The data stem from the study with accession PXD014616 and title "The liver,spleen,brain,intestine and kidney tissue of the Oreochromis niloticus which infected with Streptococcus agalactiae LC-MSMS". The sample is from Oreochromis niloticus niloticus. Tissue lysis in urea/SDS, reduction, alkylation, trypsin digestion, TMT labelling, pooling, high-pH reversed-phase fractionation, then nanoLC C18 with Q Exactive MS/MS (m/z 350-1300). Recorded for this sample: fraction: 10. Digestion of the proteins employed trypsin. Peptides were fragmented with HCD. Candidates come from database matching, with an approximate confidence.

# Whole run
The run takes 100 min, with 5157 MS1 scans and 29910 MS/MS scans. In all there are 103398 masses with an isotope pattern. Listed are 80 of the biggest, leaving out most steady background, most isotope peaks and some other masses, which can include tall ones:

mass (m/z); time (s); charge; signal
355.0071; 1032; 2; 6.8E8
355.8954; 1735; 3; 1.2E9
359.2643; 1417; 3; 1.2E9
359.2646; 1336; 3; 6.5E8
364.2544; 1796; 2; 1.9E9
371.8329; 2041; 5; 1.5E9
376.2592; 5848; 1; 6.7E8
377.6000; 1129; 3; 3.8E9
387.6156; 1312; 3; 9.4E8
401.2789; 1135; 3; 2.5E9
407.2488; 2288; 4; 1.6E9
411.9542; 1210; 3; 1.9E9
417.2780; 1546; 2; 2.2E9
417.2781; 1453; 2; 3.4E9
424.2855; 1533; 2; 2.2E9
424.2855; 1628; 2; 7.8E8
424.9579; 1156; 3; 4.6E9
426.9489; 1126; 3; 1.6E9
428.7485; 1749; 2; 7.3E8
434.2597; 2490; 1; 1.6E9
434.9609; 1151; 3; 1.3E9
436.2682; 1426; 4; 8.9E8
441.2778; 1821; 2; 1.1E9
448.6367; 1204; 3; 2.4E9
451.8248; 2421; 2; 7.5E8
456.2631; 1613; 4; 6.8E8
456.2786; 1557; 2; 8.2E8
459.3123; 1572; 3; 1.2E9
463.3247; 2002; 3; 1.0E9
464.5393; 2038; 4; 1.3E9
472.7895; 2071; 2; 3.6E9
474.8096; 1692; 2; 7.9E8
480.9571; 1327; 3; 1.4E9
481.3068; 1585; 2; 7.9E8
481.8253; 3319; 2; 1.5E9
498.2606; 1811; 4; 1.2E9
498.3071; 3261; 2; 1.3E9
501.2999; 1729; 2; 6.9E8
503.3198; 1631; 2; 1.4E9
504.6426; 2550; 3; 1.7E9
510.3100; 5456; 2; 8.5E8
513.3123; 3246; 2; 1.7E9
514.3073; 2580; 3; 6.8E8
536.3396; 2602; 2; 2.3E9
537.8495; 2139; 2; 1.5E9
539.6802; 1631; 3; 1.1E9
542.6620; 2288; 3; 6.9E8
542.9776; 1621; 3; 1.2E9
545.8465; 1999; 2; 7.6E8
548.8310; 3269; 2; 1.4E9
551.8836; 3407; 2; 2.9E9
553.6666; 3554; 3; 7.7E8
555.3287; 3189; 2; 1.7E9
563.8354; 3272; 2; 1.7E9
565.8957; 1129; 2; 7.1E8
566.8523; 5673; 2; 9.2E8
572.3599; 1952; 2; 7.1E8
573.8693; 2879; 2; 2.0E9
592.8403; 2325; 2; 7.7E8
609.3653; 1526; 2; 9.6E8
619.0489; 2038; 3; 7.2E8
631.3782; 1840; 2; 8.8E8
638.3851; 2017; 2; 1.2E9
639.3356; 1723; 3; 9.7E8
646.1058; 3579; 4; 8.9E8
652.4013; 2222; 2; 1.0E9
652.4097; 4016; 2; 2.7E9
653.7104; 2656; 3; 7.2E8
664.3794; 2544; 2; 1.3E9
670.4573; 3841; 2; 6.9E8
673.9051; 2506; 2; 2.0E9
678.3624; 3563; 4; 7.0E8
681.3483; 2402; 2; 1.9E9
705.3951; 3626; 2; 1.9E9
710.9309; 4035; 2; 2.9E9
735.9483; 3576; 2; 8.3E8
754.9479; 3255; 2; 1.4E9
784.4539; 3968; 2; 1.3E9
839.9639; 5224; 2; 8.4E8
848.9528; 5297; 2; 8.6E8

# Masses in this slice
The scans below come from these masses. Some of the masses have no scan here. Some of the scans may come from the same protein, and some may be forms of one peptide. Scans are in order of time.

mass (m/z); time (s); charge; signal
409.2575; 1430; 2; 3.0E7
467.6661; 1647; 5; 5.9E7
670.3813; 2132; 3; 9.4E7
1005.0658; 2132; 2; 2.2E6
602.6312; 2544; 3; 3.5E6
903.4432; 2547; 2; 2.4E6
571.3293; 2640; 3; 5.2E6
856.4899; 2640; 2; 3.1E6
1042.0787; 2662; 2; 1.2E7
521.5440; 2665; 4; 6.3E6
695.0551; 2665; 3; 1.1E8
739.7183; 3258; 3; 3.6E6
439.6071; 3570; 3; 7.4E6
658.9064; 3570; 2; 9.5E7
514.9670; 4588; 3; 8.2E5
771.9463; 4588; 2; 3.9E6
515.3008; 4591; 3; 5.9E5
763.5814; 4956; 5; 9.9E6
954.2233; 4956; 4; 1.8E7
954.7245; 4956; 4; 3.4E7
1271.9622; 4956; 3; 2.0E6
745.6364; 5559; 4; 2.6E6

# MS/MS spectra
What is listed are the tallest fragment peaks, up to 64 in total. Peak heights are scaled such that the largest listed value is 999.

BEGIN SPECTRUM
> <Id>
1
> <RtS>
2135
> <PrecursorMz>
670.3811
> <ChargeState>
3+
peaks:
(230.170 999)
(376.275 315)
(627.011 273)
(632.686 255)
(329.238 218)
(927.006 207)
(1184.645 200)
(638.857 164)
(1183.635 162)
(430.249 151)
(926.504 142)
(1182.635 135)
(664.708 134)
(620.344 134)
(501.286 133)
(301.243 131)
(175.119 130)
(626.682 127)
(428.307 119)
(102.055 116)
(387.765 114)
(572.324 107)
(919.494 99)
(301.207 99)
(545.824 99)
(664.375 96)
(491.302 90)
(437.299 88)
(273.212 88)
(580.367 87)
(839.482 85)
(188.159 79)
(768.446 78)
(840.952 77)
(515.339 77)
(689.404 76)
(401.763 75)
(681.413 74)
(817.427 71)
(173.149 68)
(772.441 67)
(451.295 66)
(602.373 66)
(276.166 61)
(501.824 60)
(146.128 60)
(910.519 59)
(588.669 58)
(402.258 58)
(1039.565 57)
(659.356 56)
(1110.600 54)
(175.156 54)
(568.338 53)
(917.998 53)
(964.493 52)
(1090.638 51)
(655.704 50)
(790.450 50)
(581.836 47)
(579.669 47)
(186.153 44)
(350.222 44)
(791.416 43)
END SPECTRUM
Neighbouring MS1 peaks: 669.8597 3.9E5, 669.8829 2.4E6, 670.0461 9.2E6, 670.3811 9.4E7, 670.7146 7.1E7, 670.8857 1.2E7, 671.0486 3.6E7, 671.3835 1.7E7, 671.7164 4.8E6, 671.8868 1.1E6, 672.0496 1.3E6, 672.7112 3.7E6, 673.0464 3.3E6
Likeliest peptide: (+229.16)-K(+229.16)NTVTC(+57.02)NIEDK(+229.16)
Assignment confidence: 99%
From: Filamin A (flna, I3KN85)
Explained peaks: y1 at 376.275; y2 at 491.302; y3 at 620.344; b3²⁺ at 401.763; b4²⁺ at 451.295; b5²⁺ at 501.824; b6²⁺ at 581.836; b7²⁺ at 638.857; b10²⁺ at 817.427; p-H2O³⁺ at 664.375; p-NH3³⁺ at 664.708; imm. E at 102.055; tag ion at 230.170
Probable second peptide in the scan: (+229.16)-AEAASTGFK(+229.16) (2+), giving b2 at 430.249; b3 at 501.286; b4 at 572.324; y3 at 580.367; b5 at 659.356; y4 at 681.413; y5 at 768.446; y6 at 839.482; y7 at 910.519; b8 at 964.493; y8 at 1039.565

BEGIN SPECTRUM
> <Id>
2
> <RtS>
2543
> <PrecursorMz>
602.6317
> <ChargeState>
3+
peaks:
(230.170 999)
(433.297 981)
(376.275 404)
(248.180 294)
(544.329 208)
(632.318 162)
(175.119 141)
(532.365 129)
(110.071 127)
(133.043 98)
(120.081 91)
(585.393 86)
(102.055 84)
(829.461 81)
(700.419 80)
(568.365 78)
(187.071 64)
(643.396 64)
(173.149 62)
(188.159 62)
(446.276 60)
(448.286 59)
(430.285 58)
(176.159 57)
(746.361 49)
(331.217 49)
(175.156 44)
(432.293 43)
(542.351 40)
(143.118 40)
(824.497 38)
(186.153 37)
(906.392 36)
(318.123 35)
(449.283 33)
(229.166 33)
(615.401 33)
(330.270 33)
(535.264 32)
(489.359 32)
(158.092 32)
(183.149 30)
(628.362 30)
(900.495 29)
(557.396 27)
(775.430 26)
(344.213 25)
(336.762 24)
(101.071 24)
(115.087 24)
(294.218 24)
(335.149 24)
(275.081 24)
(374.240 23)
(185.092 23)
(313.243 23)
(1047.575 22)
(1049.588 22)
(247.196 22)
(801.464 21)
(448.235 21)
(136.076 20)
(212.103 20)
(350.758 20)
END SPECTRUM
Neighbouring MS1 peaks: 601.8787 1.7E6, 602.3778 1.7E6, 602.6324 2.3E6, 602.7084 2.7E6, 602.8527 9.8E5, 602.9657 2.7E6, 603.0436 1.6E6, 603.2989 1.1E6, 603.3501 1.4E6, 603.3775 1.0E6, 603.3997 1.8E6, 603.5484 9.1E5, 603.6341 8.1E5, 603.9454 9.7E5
Likeliest peptide: (+229.16)-TVNVGEAC(+57.02)NPSLC(+57.02)R
Assignment confidence: 99%
From: Filamin A (flna, I3KN85)
Explained peaks: y1 at 175.119; y2 at 335.149; y3 at 448.235; y4 at 535.264; y5 at 632.318; y6 at 746.361; y7 at 906.392; b1 at 331.217; b2 at 430.285; b3 at 544.329; b4 at 643.396; b5 at 700.419; b6 at 829.461; b7 at 900.495; y1-NH3 at 158.092; y2-NH3 at 318.123; a4 at 615.401; a6 at 801.464; imm. E at 102.055; imm. C(cam) at 133.043; tag ion at 230.170

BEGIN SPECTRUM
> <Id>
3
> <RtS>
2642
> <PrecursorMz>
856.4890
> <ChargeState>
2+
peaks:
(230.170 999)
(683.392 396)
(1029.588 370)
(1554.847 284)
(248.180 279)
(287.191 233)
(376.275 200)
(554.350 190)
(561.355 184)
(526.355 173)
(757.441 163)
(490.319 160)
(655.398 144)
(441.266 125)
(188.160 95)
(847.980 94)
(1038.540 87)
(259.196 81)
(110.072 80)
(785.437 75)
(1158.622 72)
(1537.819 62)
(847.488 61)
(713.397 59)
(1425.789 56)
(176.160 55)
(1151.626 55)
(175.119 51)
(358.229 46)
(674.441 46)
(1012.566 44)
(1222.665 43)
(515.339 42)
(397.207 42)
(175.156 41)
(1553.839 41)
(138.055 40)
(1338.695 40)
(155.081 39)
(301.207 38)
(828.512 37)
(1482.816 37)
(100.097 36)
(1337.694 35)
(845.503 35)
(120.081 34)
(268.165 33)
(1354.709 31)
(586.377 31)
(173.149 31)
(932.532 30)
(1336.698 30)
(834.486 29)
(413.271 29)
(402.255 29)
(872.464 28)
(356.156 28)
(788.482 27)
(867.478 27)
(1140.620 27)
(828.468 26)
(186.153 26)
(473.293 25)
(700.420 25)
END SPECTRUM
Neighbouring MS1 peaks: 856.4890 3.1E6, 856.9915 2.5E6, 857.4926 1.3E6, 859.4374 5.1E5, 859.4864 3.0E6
Likeliest peptide: (+229.16)-GPGLEPSGNIANK(+229.16)
Assignment confidence: 99%
From: Filamin A (flna, I3KN85)
Explained peaks: y1 at 376.275; y2 at 490.319; y3 at 561.355; y4 at 674.441; y5 at 788.482; y6 at 845.503; y7 at 932.532; y8 at 1029.588; y9 at 1158.622; y12 at 1425.789; y12²⁺ at 713.397; b1 at 287.191; b3 at 441.266; b4 at 554.350; b5 at 683.392; b7 at 867.478; b9 at 1038.540; b10 at 1151.626; b11 at 1222.665; b12 at 1336.698; y2-NH3 at 473.293; y8-NH3 at 1012.566; y9-H2O at 1140.620; a1 at 259.196; a3 at 413.271; a4 at 526.355; a5 at 655.398; p-H2O²⁺ at 847.488; p-NH3²⁺ at 847.980; int(PG) at 155.081; int(PGL) at 268.165; int(PSGN) at 356.156; int(PGLE) at 397.207; tag ion at 230.170; b12 iso1 at 1337.694; b12 iso2 at 1338.695

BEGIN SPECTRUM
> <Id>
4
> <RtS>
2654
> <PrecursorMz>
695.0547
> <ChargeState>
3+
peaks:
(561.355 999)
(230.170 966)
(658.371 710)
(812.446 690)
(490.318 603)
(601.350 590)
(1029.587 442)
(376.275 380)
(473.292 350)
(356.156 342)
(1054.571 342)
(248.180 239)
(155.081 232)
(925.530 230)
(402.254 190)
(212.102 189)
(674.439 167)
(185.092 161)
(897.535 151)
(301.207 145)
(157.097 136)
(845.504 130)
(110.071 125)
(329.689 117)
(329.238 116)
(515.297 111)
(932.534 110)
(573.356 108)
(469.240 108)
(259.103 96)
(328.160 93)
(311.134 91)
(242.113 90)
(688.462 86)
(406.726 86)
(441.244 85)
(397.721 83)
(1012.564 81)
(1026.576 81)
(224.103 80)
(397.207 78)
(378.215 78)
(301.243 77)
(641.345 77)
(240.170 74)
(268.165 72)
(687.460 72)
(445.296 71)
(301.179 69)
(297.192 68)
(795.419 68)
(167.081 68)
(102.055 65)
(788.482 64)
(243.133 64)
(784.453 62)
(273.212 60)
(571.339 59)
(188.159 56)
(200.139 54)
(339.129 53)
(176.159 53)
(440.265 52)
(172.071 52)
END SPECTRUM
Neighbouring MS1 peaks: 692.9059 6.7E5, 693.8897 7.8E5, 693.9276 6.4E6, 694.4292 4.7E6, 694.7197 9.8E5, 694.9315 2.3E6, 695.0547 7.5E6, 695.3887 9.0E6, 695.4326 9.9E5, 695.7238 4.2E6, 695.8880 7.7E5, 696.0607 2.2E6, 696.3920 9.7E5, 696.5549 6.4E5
Compared with scan 3, the neutral mass is about 371.18 Da heavier. The peaks in common include scan 3's y1, y2, y3, y4, y5, y6, y7 and y8. Moved by the same mass: that scan's b1 to 658.371 (b5 here), b3 to 812.446 (b7 here), b4 to 925.530 (b8 here), b5 to 1054.571 (b9 here).
Likeliest peptide: (+229.16)-ATAQGPGLEPSGNIANK(+229.16)
Assignment confidence: 99%
From: Filamin A (flna, I3KN85)
Explained peaks: y1 at 376.275; y2 at 490.318; y3 at 561.355; y4 at 674.439; y5 at 788.482; y6 at 845.504; y7 at 932.534; y8 at 1029.587; y8²⁺ at 515.297; b1 at 301.207; b2 at 402.254; b3 at 473.292; b4 at 601.350; b5 at 658.371; b7 at 812.446; b8 at 925.530; b9 at 1054.571; y8-NH3 at 1012.564; b5-NH3 at 641.345; b7-NH3 at 795.419; a1 at 273.212; a3 at 445.296; a4 at 573.356; a7 at 784.453; a8 at 897.535; a9 at 1026.576; int(GP) at 155.081; int(PS-CO) at 157.097; int(PS-H2O) at 167.081; int(GN) at 172.071; int(PS) at 185.092; int(GPG) at 212.102; int(PSG-H2O) at 224.103; int(PSG) at 242.113; int(LE) at 243.133; int(SGN) at 259.103; int(PGL) at 268.165; int(PSGN) at 356.156; int(PGLE) at 397.207; int(PSGNI) at 469.240; imm. E at 102.055; tag ion at 230.170

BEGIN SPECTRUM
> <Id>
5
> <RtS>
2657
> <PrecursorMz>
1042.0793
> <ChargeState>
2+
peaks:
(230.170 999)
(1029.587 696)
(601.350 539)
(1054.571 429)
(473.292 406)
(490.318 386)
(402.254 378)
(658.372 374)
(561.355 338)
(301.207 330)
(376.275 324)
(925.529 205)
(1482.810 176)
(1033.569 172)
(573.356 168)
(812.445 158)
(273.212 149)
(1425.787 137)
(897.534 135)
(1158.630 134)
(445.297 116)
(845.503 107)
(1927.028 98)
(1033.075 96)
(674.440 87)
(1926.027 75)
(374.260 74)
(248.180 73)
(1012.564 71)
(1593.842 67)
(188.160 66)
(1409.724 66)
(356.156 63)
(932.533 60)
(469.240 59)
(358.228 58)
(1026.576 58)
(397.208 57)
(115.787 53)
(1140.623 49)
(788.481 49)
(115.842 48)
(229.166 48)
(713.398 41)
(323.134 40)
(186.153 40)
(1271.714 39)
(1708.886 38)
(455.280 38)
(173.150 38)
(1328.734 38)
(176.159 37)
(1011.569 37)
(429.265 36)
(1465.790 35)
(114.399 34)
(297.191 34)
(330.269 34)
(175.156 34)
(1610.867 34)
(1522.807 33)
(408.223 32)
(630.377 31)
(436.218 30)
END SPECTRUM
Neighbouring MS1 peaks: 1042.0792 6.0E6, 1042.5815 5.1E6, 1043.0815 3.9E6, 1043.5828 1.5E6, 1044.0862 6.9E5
Same neutral mass as scan 4, at another charge and at about the same time. The peaks in common include scan 4's y1, y2, y3, y4, y5, y6, y7 and y8.
Likeliest peptide: (+229.16)-ATAQGPGLEPSGNIANK(+229.16)
Assignment confidence: 99%
From: Filamin A (flna, I3KN85)
Explained peaks: y1 at 376.275; y2 at 490.318; y3 at 561.355; y4 at 674.440; y5 at 788.481; y6 at 845.503; y7 at 932.533; y8 at 1029.587; y9 at 1158.630; y10 at 1271.714; y11 at 1328.734; y12 at 1425.787; y12²⁺ at 713.398; y13 at 1482.810; y14 at 1610.867; b1 at 301.207; b2 at 402.254; b3 at 473.292; b4 at 601.350; b5 at 658.372; b7 at 812.445; b8 at 925.529; b9 at 1054.571; b13 at 1409.724; b14 at 1522.807; b15 at 1593.842; y8-H2O at 1011.569; y8-NH3 at 1012.564; y9-H2O at 1140.623; y13-NH3 at 1465.790; b3-H2O at 455.280; a1 at 273.212; a2 at 374.260; a3 at 445.297; a4 at 573.356; a5 at 630.377; a8 at 897.534; a9 at 1026.576; p-H2O²⁺ at 1033.075; p-NH3²⁺ at 1033.569; int(PSGN) at 356.156; int(PGLE) at 397.208; int(PSGNI) at 469.240; tag ion at 230.170

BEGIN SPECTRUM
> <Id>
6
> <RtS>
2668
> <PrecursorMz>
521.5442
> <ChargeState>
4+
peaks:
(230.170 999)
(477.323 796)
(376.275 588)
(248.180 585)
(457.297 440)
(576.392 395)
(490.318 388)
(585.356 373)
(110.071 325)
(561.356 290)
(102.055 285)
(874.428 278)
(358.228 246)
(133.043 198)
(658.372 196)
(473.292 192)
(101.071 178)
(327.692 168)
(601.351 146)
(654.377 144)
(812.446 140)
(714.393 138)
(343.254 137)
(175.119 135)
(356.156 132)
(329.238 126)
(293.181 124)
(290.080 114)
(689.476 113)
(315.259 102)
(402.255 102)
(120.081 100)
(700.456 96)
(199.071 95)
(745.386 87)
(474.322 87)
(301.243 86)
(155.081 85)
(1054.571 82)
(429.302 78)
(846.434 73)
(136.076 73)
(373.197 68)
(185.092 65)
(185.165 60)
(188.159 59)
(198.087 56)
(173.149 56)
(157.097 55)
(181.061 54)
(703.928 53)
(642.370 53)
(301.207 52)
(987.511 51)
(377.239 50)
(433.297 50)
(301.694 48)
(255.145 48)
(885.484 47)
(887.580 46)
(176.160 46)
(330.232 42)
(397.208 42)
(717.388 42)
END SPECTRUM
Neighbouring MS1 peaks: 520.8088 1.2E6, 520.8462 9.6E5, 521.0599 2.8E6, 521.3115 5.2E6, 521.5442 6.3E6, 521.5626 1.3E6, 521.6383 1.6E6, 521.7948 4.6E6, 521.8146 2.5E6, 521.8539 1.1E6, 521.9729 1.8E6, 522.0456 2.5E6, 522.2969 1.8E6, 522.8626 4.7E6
Same neutral mass as scan 5, at another charge and at about the same time. Recurring here: that scan's b3, b4, b5, b7, b9, y1, y2 and y3.
Likeliest peptide: (+229.16)-ATAQGPGLEPSGNIANK(+229.16)
Assignment confidence: 99%
From: Filamin A (flna, I3KN85)
Explained peaks: y1 at 376.275; y2 at 490.318; y3 at 561.356; b1 at 301.207; b2 at 402.255; b3 at 473.292; b4 at 601.351; b5 at 658.372; b7 at 812.446; b9 at 1054.571; int(PSGN) at 356.156; int(PGLE) at 397.208; imm. Q at 101.071; imm. E at 102.055; tag ion at 230.170
Probable second peptide in the scan: (+229.16)-GAVQC(+57.02)ELVTK(+229.16) (3+), giving b2 at 358.228; b3 at 457.297; y2 at 477.323; y3 at 576.392; b4 at 585.356; y4 at 689.476; b5 at 745.386; b6 at 874.428; b7 at 987.511

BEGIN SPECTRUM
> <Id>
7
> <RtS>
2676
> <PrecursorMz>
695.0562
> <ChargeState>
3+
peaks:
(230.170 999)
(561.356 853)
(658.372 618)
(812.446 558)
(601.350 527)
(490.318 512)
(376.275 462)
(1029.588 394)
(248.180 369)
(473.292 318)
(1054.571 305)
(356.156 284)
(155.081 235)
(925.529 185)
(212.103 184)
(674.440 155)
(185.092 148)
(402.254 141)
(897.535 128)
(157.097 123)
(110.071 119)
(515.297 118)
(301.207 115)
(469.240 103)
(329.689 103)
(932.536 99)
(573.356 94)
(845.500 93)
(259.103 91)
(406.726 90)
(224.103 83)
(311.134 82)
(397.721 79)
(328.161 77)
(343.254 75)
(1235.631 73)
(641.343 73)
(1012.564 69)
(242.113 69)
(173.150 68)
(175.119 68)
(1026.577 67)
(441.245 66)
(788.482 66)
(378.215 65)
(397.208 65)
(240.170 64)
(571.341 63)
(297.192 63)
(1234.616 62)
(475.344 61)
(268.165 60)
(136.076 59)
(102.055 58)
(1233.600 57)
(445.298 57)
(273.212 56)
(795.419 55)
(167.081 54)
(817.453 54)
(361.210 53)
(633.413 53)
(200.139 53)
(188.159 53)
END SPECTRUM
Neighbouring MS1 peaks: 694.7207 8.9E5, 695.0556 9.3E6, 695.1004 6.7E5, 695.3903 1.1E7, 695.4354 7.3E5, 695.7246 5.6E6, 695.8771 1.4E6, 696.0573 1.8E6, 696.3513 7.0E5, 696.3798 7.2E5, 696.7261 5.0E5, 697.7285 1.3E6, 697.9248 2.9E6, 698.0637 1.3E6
Same neutral mass as scan 6, in a different charge state and at about the same time. Shared peaks include scan 6's b3, b4, b5, b7, b9, y1, y2 and y3.
Likeliest peptide: (+229.16)-ATAQGPGLEPSGNIANK(+229.16)
Assignment confidence: 99%
From: Filamin A (flna, I3KN85)
Explained peaks: y1 at 376.275; y2 at 490.318; y3 at 561.356; y4 at 674.440; y5 at 788.482; y6 at 845.500; y7 at 932.536; y8 at 1029.588; y8²⁺ at 515.297; b1 at 301.207; b2 at 402.254; b3 at 473.292; b4 at 601.350; b5 at 658.372; b7 at 812.446; b8 at 925.529; b9 at 1054.571; y8-NH3 at 1012.564; b5-NH3 at 641.343; b7-NH3 at 795.419; a1 at 273.212; a3 at 445.298; a4 at 573.356; a8 at 897.535; a9 at 1026.577; int(GP) at 155.081; int(PS-CO) at 157.097; int(PS-H2O) at 167.081; int(PS) at 185.092; int(GPG) at 212.103; int(PSG-H2O) at 224.103; int(PSG) at 242.113; int(SGN) at 259.103; int(PGL) at 268.165; int(PSGN) at 356.156; int(PGLE) at 397.208; int(PSGNI) at 469.240; imm. E at 102.055; tag ion at 230.170

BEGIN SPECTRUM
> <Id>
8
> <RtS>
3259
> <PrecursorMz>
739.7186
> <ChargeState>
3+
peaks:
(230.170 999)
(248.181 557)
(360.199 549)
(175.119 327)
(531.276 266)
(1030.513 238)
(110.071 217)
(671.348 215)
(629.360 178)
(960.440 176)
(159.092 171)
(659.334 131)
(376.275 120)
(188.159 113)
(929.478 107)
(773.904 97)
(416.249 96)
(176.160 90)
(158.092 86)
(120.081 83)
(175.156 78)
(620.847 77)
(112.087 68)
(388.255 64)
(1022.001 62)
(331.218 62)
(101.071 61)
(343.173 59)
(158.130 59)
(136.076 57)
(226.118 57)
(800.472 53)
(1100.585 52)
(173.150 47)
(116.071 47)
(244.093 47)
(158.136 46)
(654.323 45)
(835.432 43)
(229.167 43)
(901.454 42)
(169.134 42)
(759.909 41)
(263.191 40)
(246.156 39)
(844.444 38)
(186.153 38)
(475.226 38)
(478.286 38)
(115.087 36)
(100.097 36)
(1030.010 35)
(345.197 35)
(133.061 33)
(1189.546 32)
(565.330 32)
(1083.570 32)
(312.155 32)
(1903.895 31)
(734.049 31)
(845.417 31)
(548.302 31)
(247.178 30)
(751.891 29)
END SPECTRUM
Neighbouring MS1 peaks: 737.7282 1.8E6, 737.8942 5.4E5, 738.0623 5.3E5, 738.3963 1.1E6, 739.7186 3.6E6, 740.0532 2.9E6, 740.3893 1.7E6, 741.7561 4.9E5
Likeliest peptide: (+229.16)-WDQWDQTK(+229.16)PVDNAR
Assignment confidence: 99%
From: Filamin A (flna, I3KN85)
Explained peaks: y1 at 175.119; y2 at 246.156; y3 at 360.199; y4 at 475.226; y6 at 671.348; y8²⁺ at 565.330; y9²⁺ at 629.360; y13²⁺ at 901.454; b1 at 416.249; b2 at 531.276; b3 at 659.334; b4 at 845.417; b5 at 960.440; b7 at 1189.546; b8²⁺ at 773.904; b11²⁺ at 929.478; y1-NH3 at 158.092; y3-NH3 at 343.173; y6-NH3 at 654.323; y9-NH3²⁺ at 620.847; y12-NH3²⁺ at 835.432; a1 at 388.255; p-NH3³⁺ at 734.049; int(DQ) at 244.093; int(PVD) at 312.155; imm. Q at 101.071; imm. R-NH3 at 112.087; imm. W at 159.092; tag ion at 230.170

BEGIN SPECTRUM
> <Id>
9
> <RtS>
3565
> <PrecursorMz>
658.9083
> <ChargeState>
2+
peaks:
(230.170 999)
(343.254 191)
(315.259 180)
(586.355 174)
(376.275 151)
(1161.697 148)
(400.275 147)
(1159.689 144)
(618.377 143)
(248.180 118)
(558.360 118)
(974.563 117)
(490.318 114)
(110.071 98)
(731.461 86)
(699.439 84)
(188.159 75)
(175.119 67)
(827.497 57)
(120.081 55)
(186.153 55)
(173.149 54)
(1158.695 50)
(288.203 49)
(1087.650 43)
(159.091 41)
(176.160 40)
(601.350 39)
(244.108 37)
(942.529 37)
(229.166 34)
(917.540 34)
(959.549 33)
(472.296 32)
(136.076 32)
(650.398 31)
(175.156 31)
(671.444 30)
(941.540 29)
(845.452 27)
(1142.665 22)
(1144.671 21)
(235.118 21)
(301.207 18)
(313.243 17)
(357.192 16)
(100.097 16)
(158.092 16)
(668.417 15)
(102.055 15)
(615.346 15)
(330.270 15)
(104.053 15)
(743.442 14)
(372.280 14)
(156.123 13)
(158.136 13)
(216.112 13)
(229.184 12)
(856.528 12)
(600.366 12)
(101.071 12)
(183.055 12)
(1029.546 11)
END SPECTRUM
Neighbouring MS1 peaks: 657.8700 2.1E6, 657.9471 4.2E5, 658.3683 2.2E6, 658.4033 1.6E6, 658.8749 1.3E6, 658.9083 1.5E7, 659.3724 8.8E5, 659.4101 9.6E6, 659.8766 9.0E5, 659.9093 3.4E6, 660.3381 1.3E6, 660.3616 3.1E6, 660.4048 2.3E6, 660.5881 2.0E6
Likeliest peptide: (+229.16)-LGWIQNK(+229.16)
Assignment confidence: 99%
From: Filamin A (flna, I3KN85)
Explained peaks: y1 at 376.275; y2 at 490.318; y3 at 618.377; y4 at 731.461; y5 at 917.540; y6 at 974.563; b1 at 343.254; b2 at 400.275; b3 at 586.355; b4 at 699.439; b5 at 827.497; b6 at 941.540; y3-H2O at 600.366; y3-NH3 at 601.350; a1 at 315.259; a2 at 372.280; a3 at 558.360; a4 at 671.444; p-NH3²⁺ at 650.398; int(GWI) at 357.192; imm. Q at 101.071; imm. W at 159.091; tag ion at 230.170

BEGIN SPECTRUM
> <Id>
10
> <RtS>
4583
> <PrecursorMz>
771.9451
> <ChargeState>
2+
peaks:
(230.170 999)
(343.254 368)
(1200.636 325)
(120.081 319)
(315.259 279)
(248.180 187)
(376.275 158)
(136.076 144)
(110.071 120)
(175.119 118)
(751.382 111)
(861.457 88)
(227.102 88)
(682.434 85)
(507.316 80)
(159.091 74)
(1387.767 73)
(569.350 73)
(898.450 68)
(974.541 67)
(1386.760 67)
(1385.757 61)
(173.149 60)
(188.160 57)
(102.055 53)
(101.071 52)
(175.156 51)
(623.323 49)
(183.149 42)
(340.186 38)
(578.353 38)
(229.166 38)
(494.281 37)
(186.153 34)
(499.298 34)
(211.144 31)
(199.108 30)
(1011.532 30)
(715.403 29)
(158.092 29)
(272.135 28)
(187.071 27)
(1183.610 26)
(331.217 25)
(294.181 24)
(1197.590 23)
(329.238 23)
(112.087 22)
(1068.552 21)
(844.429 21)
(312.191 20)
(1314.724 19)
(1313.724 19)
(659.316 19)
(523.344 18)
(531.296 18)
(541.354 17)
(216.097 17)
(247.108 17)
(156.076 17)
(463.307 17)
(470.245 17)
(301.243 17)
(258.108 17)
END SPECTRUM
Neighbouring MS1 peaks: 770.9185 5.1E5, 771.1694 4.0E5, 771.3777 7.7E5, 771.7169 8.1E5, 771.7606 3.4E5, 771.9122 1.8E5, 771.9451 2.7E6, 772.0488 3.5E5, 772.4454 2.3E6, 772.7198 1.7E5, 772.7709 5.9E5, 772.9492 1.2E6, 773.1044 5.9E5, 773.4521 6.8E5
Likeliest peptide: (+229.16)-LPELPITNFNR
Assignment confidence: 90%
From: Filamin A (flna, I3KN85)
Explained peaks: y1 at 175.119; y7 at 861.457; y8 at 974.541; y10 at 1200.636; b1 at 343.254; b3 at 569.350; b4 at 682.434; y1-NH3 at 158.092; y2-NH3 at 272.135; y7-NH3 at 844.429; y10-NH3 at 1183.610; a1 at 315.259; a3 at 541.354; int(PIT-H2O) at 294.181; int(PIT) at 312.191; int(PEL) at 340.186; imm. E at 102.055; imm. R-NH3 at 112.087; imm. F at 120.081; tag ion at 230.170

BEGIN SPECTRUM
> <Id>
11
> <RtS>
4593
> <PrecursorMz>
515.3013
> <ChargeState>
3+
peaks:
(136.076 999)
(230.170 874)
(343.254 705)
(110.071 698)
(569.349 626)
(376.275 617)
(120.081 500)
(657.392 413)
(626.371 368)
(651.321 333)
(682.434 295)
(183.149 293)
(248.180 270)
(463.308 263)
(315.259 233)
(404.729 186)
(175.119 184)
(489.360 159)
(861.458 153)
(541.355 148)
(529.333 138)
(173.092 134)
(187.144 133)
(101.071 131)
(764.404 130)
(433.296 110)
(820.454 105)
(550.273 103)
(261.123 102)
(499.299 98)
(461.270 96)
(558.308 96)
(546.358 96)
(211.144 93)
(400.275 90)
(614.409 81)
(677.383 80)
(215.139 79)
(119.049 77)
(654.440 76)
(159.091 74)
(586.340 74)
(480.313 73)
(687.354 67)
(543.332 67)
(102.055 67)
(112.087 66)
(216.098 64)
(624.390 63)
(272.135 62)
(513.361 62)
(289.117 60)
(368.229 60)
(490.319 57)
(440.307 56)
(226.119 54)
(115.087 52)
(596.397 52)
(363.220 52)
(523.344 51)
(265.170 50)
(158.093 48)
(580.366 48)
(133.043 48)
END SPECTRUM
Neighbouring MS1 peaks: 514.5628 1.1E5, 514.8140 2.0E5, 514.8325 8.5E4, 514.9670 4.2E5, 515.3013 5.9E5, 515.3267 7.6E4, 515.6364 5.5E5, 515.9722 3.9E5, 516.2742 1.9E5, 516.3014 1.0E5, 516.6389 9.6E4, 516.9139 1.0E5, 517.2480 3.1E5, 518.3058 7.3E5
Likeliest peptide: (+229.16)-LPELPITNFNR via the M+1 peak
Assignment confidence: 99%
From: Filamin A (flna, I3KN85)
Explained peaks: y1 at 175.119; y4 at 550.273; y5 at 651.321; y6 at 764.404; y7 at 861.458; b1 at 343.254; b2 at 440.307; b3 at 569.349; b4 at 682.434; y1-NH3 at 158.093; y2-NH3 at 272.135; a1 at 315.259; a3 at 541.355; a4 at 654.440; imm. E at 102.055; imm. R-NH3 at 112.087; imm. F at 120.081; tag ion at 230.170

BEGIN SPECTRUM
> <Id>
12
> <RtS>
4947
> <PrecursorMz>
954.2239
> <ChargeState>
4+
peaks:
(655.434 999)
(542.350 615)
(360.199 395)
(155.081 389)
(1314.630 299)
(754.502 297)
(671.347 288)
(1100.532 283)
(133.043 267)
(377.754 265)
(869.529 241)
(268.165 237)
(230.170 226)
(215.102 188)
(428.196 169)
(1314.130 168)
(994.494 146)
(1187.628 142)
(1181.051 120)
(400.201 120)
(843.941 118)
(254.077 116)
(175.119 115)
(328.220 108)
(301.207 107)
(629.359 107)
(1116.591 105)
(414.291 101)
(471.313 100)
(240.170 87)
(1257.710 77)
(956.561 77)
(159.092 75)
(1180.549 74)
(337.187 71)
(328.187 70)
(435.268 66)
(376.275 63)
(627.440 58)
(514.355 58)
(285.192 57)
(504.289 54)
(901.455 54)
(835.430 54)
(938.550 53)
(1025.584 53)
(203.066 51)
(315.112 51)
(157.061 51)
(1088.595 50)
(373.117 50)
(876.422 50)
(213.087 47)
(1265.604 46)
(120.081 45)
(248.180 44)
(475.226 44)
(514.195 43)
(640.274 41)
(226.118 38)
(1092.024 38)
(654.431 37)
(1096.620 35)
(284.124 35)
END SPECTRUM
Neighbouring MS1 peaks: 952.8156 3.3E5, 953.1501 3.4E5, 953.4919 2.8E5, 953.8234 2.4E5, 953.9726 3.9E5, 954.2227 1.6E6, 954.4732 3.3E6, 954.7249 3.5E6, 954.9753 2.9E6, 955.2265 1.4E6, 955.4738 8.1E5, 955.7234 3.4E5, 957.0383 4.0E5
Relative to scan 8, the neutral mass is about 1596.73 Da heavier. Shared peaks include that scan's y1, y3, y4, y6, y9²⁺ and y13²⁺.
Likeliest peptide: (+229.16)-ALGALVDSC(+57.02)APGLC(+57.02)PDWDQWDQTK(+229.16)PVDNAR
Assignment confidence: 99%
From: Filamin A (flna, I3KN85)
Explained peaks: y1 at 175.119; y3 at 360.199; y4 at 475.226; y6 at 671.347; y9 at 1257.710; y9²⁺ at 629.359; y12²⁺ at 843.941; y13²⁺ at 901.455; y14²⁺ at 994.494; y16²⁺ at 1100.532; y17²⁺ at 1180.549; y19²⁺ at 1265.604; y20²⁺ at 1314.130; y20³⁺ at 876.422; b1 at 301.207; b2 at 414.291; b3 at 471.313; b4 at 542.350; b5 at 655.434; b6 at 754.502; b7 at 869.529; b8 at 956.561; b9 at 1116.591; b10 at 1187.628; y12-NH3²⁺ at 835.430; y16-NH3²⁺ at 1092.024; b8-H2O at 938.550; a4 at 514.355; a5 at 627.440; a9 at 1088.595; int(PG) at 155.081; int(DS) at 203.066; int(PD) at 213.087; int(VD) at 215.102; int(APG) at 226.118; int(PGL) at 268.165; int(LVD) at 328.187; int(C(+57.02)PD) at 373.117; int(PGLC(+57.02)) at 428.196; int(PDWD) at 514.195; int(PGLC(+57.02)PD) at 640.274; imm. C(cam) at 133.043; imm. W at 159.092; tag ion at 230.170; y17²⁺ iso1 at 1181.051; y20²⁺ iso1 at 1314.630

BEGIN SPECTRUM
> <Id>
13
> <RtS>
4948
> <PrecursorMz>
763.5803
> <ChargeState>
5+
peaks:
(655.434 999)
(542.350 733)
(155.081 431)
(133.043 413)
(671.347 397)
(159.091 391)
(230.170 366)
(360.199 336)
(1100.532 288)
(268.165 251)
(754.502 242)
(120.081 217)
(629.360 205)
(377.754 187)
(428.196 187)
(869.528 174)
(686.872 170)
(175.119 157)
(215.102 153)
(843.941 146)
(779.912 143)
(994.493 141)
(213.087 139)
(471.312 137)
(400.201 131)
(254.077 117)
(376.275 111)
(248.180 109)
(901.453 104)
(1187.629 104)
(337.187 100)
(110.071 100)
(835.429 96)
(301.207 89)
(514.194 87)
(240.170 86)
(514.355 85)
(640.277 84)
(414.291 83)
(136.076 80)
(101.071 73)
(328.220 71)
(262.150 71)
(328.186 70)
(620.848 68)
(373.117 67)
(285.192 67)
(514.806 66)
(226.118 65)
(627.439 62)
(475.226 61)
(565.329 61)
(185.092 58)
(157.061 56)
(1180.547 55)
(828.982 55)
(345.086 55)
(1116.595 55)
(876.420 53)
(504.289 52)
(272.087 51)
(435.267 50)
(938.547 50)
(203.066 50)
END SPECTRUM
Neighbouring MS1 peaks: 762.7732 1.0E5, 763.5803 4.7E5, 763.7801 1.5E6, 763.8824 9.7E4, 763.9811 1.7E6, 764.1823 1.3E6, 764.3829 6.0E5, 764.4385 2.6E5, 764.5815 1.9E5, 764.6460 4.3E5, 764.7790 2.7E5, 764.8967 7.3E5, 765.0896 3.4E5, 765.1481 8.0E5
Same neutral mass as scan 12, in a different charge state and at about the same time. Shared peaks include scan 12's y6, y9²⁺, y12²⁺, y13²⁺, y14²⁺, y16²⁺, y17²⁺ and y20³⁺.
Likeliest peptide: (+229.16)-ALGALVDSC(+57.02)APGLC(+57.02)PDWDQWDQTK(+229.16)PVDNAR
Assignment confidence: 99%
From: Filamin A (flna, I3KN85)
Explained peaks: y1 at 175.119; y3 at 360.199; y4 at 475.226; y6 at 671.347; y7²⁺ at 514.806; y8²⁺ at 565.329; y9²⁺ at 629.360; y10²⁺ at 686.872; y11²⁺ at 779.912; y12²⁺ at 843.941; y13²⁺ at 901.453; y14²⁺ at 994.493; y16²⁺ at 1100.532; y17²⁺ at 1180.547; y20³⁺ at 876.420; b1 at 301.207; b2 at 414.291; b3 at 471.312; b4 at 542.350; b5 at 655.434; b6 at 754.502; b7 at 869.528; b9 at 1116.595; b10 at 1187.629; y9-NH3²⁺ at 620.848; y12-NH3²⁺ at 835.429; b8-H2O at 938.547; a4 at 514.355; a5 at 627.439; int(PG) at 155.081; int(PD-CO) at 185.092; int(DS) at 203.066; int(PD) at 213.087; int(VD) at 215.102; int(APG) at 226.118; int(PGL) at 268.165; int(LVD) at 328.186; int(C(+57.02)PD) at 373.117; int(PGLC(+57.02)) at 428.196; int(PDWD) at 514.194; int(PGLC(+57.02)PD) at 640.277; imm. Q at 101.071; imm. C(cam) at 133.043; imm. W at 159.091; tag ion at 230.170

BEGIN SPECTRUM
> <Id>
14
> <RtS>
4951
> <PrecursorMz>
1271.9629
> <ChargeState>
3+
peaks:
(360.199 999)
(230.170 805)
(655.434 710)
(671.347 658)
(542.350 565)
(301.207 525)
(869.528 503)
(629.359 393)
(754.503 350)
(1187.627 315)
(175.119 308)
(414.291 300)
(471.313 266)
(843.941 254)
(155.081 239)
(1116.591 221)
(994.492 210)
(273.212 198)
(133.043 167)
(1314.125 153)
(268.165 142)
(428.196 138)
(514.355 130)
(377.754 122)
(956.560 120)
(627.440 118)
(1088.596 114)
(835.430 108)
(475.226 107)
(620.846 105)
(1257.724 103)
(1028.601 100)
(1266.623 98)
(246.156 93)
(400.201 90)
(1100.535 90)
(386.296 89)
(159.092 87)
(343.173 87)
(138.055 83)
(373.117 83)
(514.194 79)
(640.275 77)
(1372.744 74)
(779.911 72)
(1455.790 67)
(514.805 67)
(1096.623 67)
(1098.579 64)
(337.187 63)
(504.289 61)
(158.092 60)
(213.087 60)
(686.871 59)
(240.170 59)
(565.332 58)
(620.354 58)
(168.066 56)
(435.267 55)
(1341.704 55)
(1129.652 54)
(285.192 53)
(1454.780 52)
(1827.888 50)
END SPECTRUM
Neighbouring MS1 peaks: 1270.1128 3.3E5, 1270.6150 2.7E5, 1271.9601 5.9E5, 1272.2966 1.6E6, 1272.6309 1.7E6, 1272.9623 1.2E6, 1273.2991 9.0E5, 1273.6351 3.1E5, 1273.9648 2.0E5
The same neutral mass as scan 12, in a different charge state and at about the same time. The peaks in common include scan 12's y3, y4, y6, y9²⁺, y12²⁺, y14²⁺, y16²⁺ and y20²⁺.
Likeliest peptide: (+229.16)-ALGALVDSC(+57.02)APGLC(+57.02)PDWDQWDQTK(+229.16)PVDNAR
Assignment confidence: 99%
From: Filamin A (flna, I3KN85)
Explained peaks: y1 at 175.119; y2 at 246.156; y3 at 360.199; y4 at 475.226; y6 at 671.347; y7 at 1028.601; y7²⁺ at 514.805; y8 at 1129.652; y8²⁺ at 565.332; y9²⁺ at 629.359; y10 at 1372.744; y10²⁺ at 686.871; y11²⁺ at 779.911; y12²⁺ at 843.941; y14²⁺ at 994.492; y16²⁺ at 1100.535; y20²⁺ at 1314.125; b1 at 301.207; b2 at 414.291; b3 at 471.313; b4 at 542.350; b5 at 655.434; b6 at 754.503; b7 at 869.528; b8 at 956.560; b9 at 1116.591; b10 at 1187.627; b12 at 1341.704; b13 at 1454.780; y1-NH3 at 158.092; y3-NH3 at 343.173; y9-H2O²⁺ at 620.354; y9-NH3²⁺ at 620.846; y12-NH3²⁺ at 835.430; b9-H2O at 1098.579; a1 at 273.212; a2 at 386.296; a4 at 514.355; a5 at 627.440; a9 at 1088.596; int(PG) at 155.081; int(PD) at 213.087; int(PGL) at 268.165; int(C(+57.02)PD) at 373.117; int(PGLC(+57.02)) at 428.196; int(PDWD) at 514.194; int(PGLC(+57.02)PD) at 640.275; imm. C(cam) at 133.043; imm. W at 159.092; tag ion at 230.170; b13 iso1 at 1455.790

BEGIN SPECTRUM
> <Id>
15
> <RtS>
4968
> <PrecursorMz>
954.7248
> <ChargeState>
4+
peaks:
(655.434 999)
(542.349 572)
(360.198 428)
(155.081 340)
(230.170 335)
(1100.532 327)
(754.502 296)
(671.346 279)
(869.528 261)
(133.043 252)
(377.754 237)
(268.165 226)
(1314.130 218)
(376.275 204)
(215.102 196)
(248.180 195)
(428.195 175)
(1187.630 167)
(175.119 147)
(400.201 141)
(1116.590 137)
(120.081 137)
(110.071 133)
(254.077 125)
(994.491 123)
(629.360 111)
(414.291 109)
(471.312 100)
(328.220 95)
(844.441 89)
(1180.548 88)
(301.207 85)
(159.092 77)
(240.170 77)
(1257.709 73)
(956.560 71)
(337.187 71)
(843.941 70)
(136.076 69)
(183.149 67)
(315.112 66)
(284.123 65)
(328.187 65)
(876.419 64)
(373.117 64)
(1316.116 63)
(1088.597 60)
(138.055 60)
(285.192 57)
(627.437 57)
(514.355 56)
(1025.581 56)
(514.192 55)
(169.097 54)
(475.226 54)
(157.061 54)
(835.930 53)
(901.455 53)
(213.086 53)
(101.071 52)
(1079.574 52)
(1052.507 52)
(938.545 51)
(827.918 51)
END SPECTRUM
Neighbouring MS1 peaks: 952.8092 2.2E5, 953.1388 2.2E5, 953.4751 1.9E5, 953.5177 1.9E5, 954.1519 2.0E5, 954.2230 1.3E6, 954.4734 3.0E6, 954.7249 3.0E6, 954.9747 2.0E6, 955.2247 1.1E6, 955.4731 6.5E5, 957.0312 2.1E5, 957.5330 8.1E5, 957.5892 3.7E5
Likeliest peptide: (+229.16)-ALGALVDSC(+57.02)APGLC(+57.02)PDWDQWDQTK(+229.16)PVDNAR via the M+2 peak
Assignment confidence: 99%
From: Filamin A (flna, I3KN85)
Explained peaks: y1 at 175.119; y3 at 360.198; y4 at 475.226; y6 at 671.346; y9 at 1257.709; y9²⁺ at 629.360; y12²⁺ at 843.941; y13²⁺ at 901.455; y14²⁺ at 994.491; y16²⁺ at 1100.532; y17²⁺ at 1180.548; y20²⁺ at 1314.130; y20³⁺ at 876.419; b1 at 301.207; b2 at 414.291; b3 at 471.312; b4 at 542.349; b5 at 655.434; b6 at 754.502; b7 at 869.528; b8 at 956.560; b9 at 1116.590; b10 at 1187.630; b8-H2O at 938.545; a4 at 514.355; a5 at 627.437; a9 at 1088.597; int(PG) at 155.081; int(AP) at 169.097; int(PD) at 213.086; int(VD) at 215.102; int(PGL) at 268.165; int(LVD) at 328.187; int(C(+57.02)PD) at 373.117; int(PGLC(+57.02)) at 428.195; int(PDWD) at 514.192; imm. Q at 101.071; imm. C(cam) at 133.043; imm. W at 159.092; tag ion at 230.170; y12²⁺ iso1 at 844.441

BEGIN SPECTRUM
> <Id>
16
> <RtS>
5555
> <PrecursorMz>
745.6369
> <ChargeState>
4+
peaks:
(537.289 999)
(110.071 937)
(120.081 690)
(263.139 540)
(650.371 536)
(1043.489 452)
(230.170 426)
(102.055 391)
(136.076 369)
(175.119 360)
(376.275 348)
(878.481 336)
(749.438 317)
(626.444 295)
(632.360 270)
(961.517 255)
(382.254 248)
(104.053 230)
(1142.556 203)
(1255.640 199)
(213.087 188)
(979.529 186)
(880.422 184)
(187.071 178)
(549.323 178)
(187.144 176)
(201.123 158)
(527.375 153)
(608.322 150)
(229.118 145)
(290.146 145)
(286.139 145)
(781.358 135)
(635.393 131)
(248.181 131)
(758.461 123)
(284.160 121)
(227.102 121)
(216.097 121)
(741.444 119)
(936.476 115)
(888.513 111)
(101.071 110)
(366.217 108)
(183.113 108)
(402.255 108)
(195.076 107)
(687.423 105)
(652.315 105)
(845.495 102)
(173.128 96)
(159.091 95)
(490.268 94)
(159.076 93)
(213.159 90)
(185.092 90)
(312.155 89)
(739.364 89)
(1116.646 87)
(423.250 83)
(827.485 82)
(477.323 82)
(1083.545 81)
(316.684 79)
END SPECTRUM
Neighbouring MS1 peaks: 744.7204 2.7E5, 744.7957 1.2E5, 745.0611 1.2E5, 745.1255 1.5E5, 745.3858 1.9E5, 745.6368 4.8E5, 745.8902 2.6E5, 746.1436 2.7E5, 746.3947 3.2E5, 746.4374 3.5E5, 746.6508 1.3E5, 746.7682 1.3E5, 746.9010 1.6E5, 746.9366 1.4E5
Likeliest peptide: (+229.16)-ATFTVETISAGMGEVLVYVEDPAGHR via the M+1 peak
Assignment confidence: 99%
From: Filamin A (flna, I3KN85)
Explained peaks: y1 at 175.119; y5 at 537.289; y6 at 652.315; y7 at 781.358; y8 at 880.422; y9 at 1043.489; y10 at 1142.556; y11 at 1255.640; b2 at 402.255; b3 at 549.323; b4 at 650.371; b5 at 749.438; b6 at 878.481; b7 at 979.529; b4-H2O at 632.360; b7-H2O at 961.517; int(SA) at 159.076; int(TV-CO) at 173.128; int(TV-H2O) at 183.113; int(DP-CO) at 185.092; int(GE) at 187.071; int(TV) at 201.123; int(DP) at 213.087; int(VL) at 213.159; int(SAG) at 216.097; int(VE) at 229.118; int(VY) at 263.139; int(GEV) at 286.139; imm. E at 102.055; imm. M at 104.053; imm. H at 110.071; imm. F at 120.081; imm. Y at 136.076; tag ion at 230.170

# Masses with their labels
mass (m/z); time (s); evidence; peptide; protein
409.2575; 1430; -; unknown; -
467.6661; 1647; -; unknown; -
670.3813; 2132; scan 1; (+229.16)-K(+229.16)NTVTC(+57.02)NIEDK(+229.16); flna
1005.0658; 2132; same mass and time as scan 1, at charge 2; (+229.16)-K(+229.16)NTVTC(+57.02)NIEDK(+229.16); flna
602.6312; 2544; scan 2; (+229.16)-TVNVGEAC(+57.02)NPSLC(+57.02)R; flna
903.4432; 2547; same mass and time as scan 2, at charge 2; (+229.16)-TVNVGEAC(+57.02)NPSLC(+57.02)R; flna
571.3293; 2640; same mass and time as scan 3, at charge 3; (+229.16)-GPGLEPSGNIANK(+229.16); flna
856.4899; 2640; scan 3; (+229.16)-GPGLEPSGNIANK(+229.16); flna
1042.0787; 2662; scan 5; (+229.16)-ATAQGPGLEPSGNIANK(+229.16); flna
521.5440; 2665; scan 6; (+229.16)-ATAQGPGLEPSGNIANK(+229.16); flna
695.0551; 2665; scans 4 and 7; (+229.16)-ATAQGPGLEPSGNIANK(+229.16); flna
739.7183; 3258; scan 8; (+229.16)-WDQWDQTK(+229.16)PVDNAR; flna
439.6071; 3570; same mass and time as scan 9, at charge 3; (+229.16)-LGWIQNK(+229.16); flna
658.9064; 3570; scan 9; (+229.16)-LGWIQNK(+229.16); flna
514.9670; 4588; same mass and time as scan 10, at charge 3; (+229.16)-LPELPITNFNR; flna
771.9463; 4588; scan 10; (+229.16)-LPELPITNFNR; flna
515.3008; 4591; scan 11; (+229.16)-LPELPITNFNR via the M+1 peak; flna
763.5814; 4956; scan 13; (+229.16)-ALGALVDSC(+57.02)APGLC(+57.02)PDWDQWDQTK(+229.16)PVDNAR; flna
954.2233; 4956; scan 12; (+229.16)-ALGALVDSC(+57.02)APGLC(+57.02)PDWDQWDQTK(+229.16)PVDNAR; flna
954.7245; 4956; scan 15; (+229.16)-ALGALVDSC(+57.02)APGLC(+57.02)PDWDQWDQTK(+229.16)PVDNAR via the M+2 peak; flna
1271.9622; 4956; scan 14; (+229.16)-ALGALVDSC(+57.02)APGLC(+57.02)PDWDQWDQTK(+229.16)PVDNAR; flna
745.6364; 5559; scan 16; (+229.16)-ATFTVETISAGMGEVLVYVEDPAGHR via the M+1 peak; flna

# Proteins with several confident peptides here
- Scans 1, 2, 3, 4, 5, 6, 7, 8, 9, 10, 11, 12, 13, 14, 15 and 16: 9 peptides of Filamin A (flna, I3KN85). These scans cover residues 173-190, 197-226, 302-327, 384-400, 427-437 and 471-484 of its 2502 residues.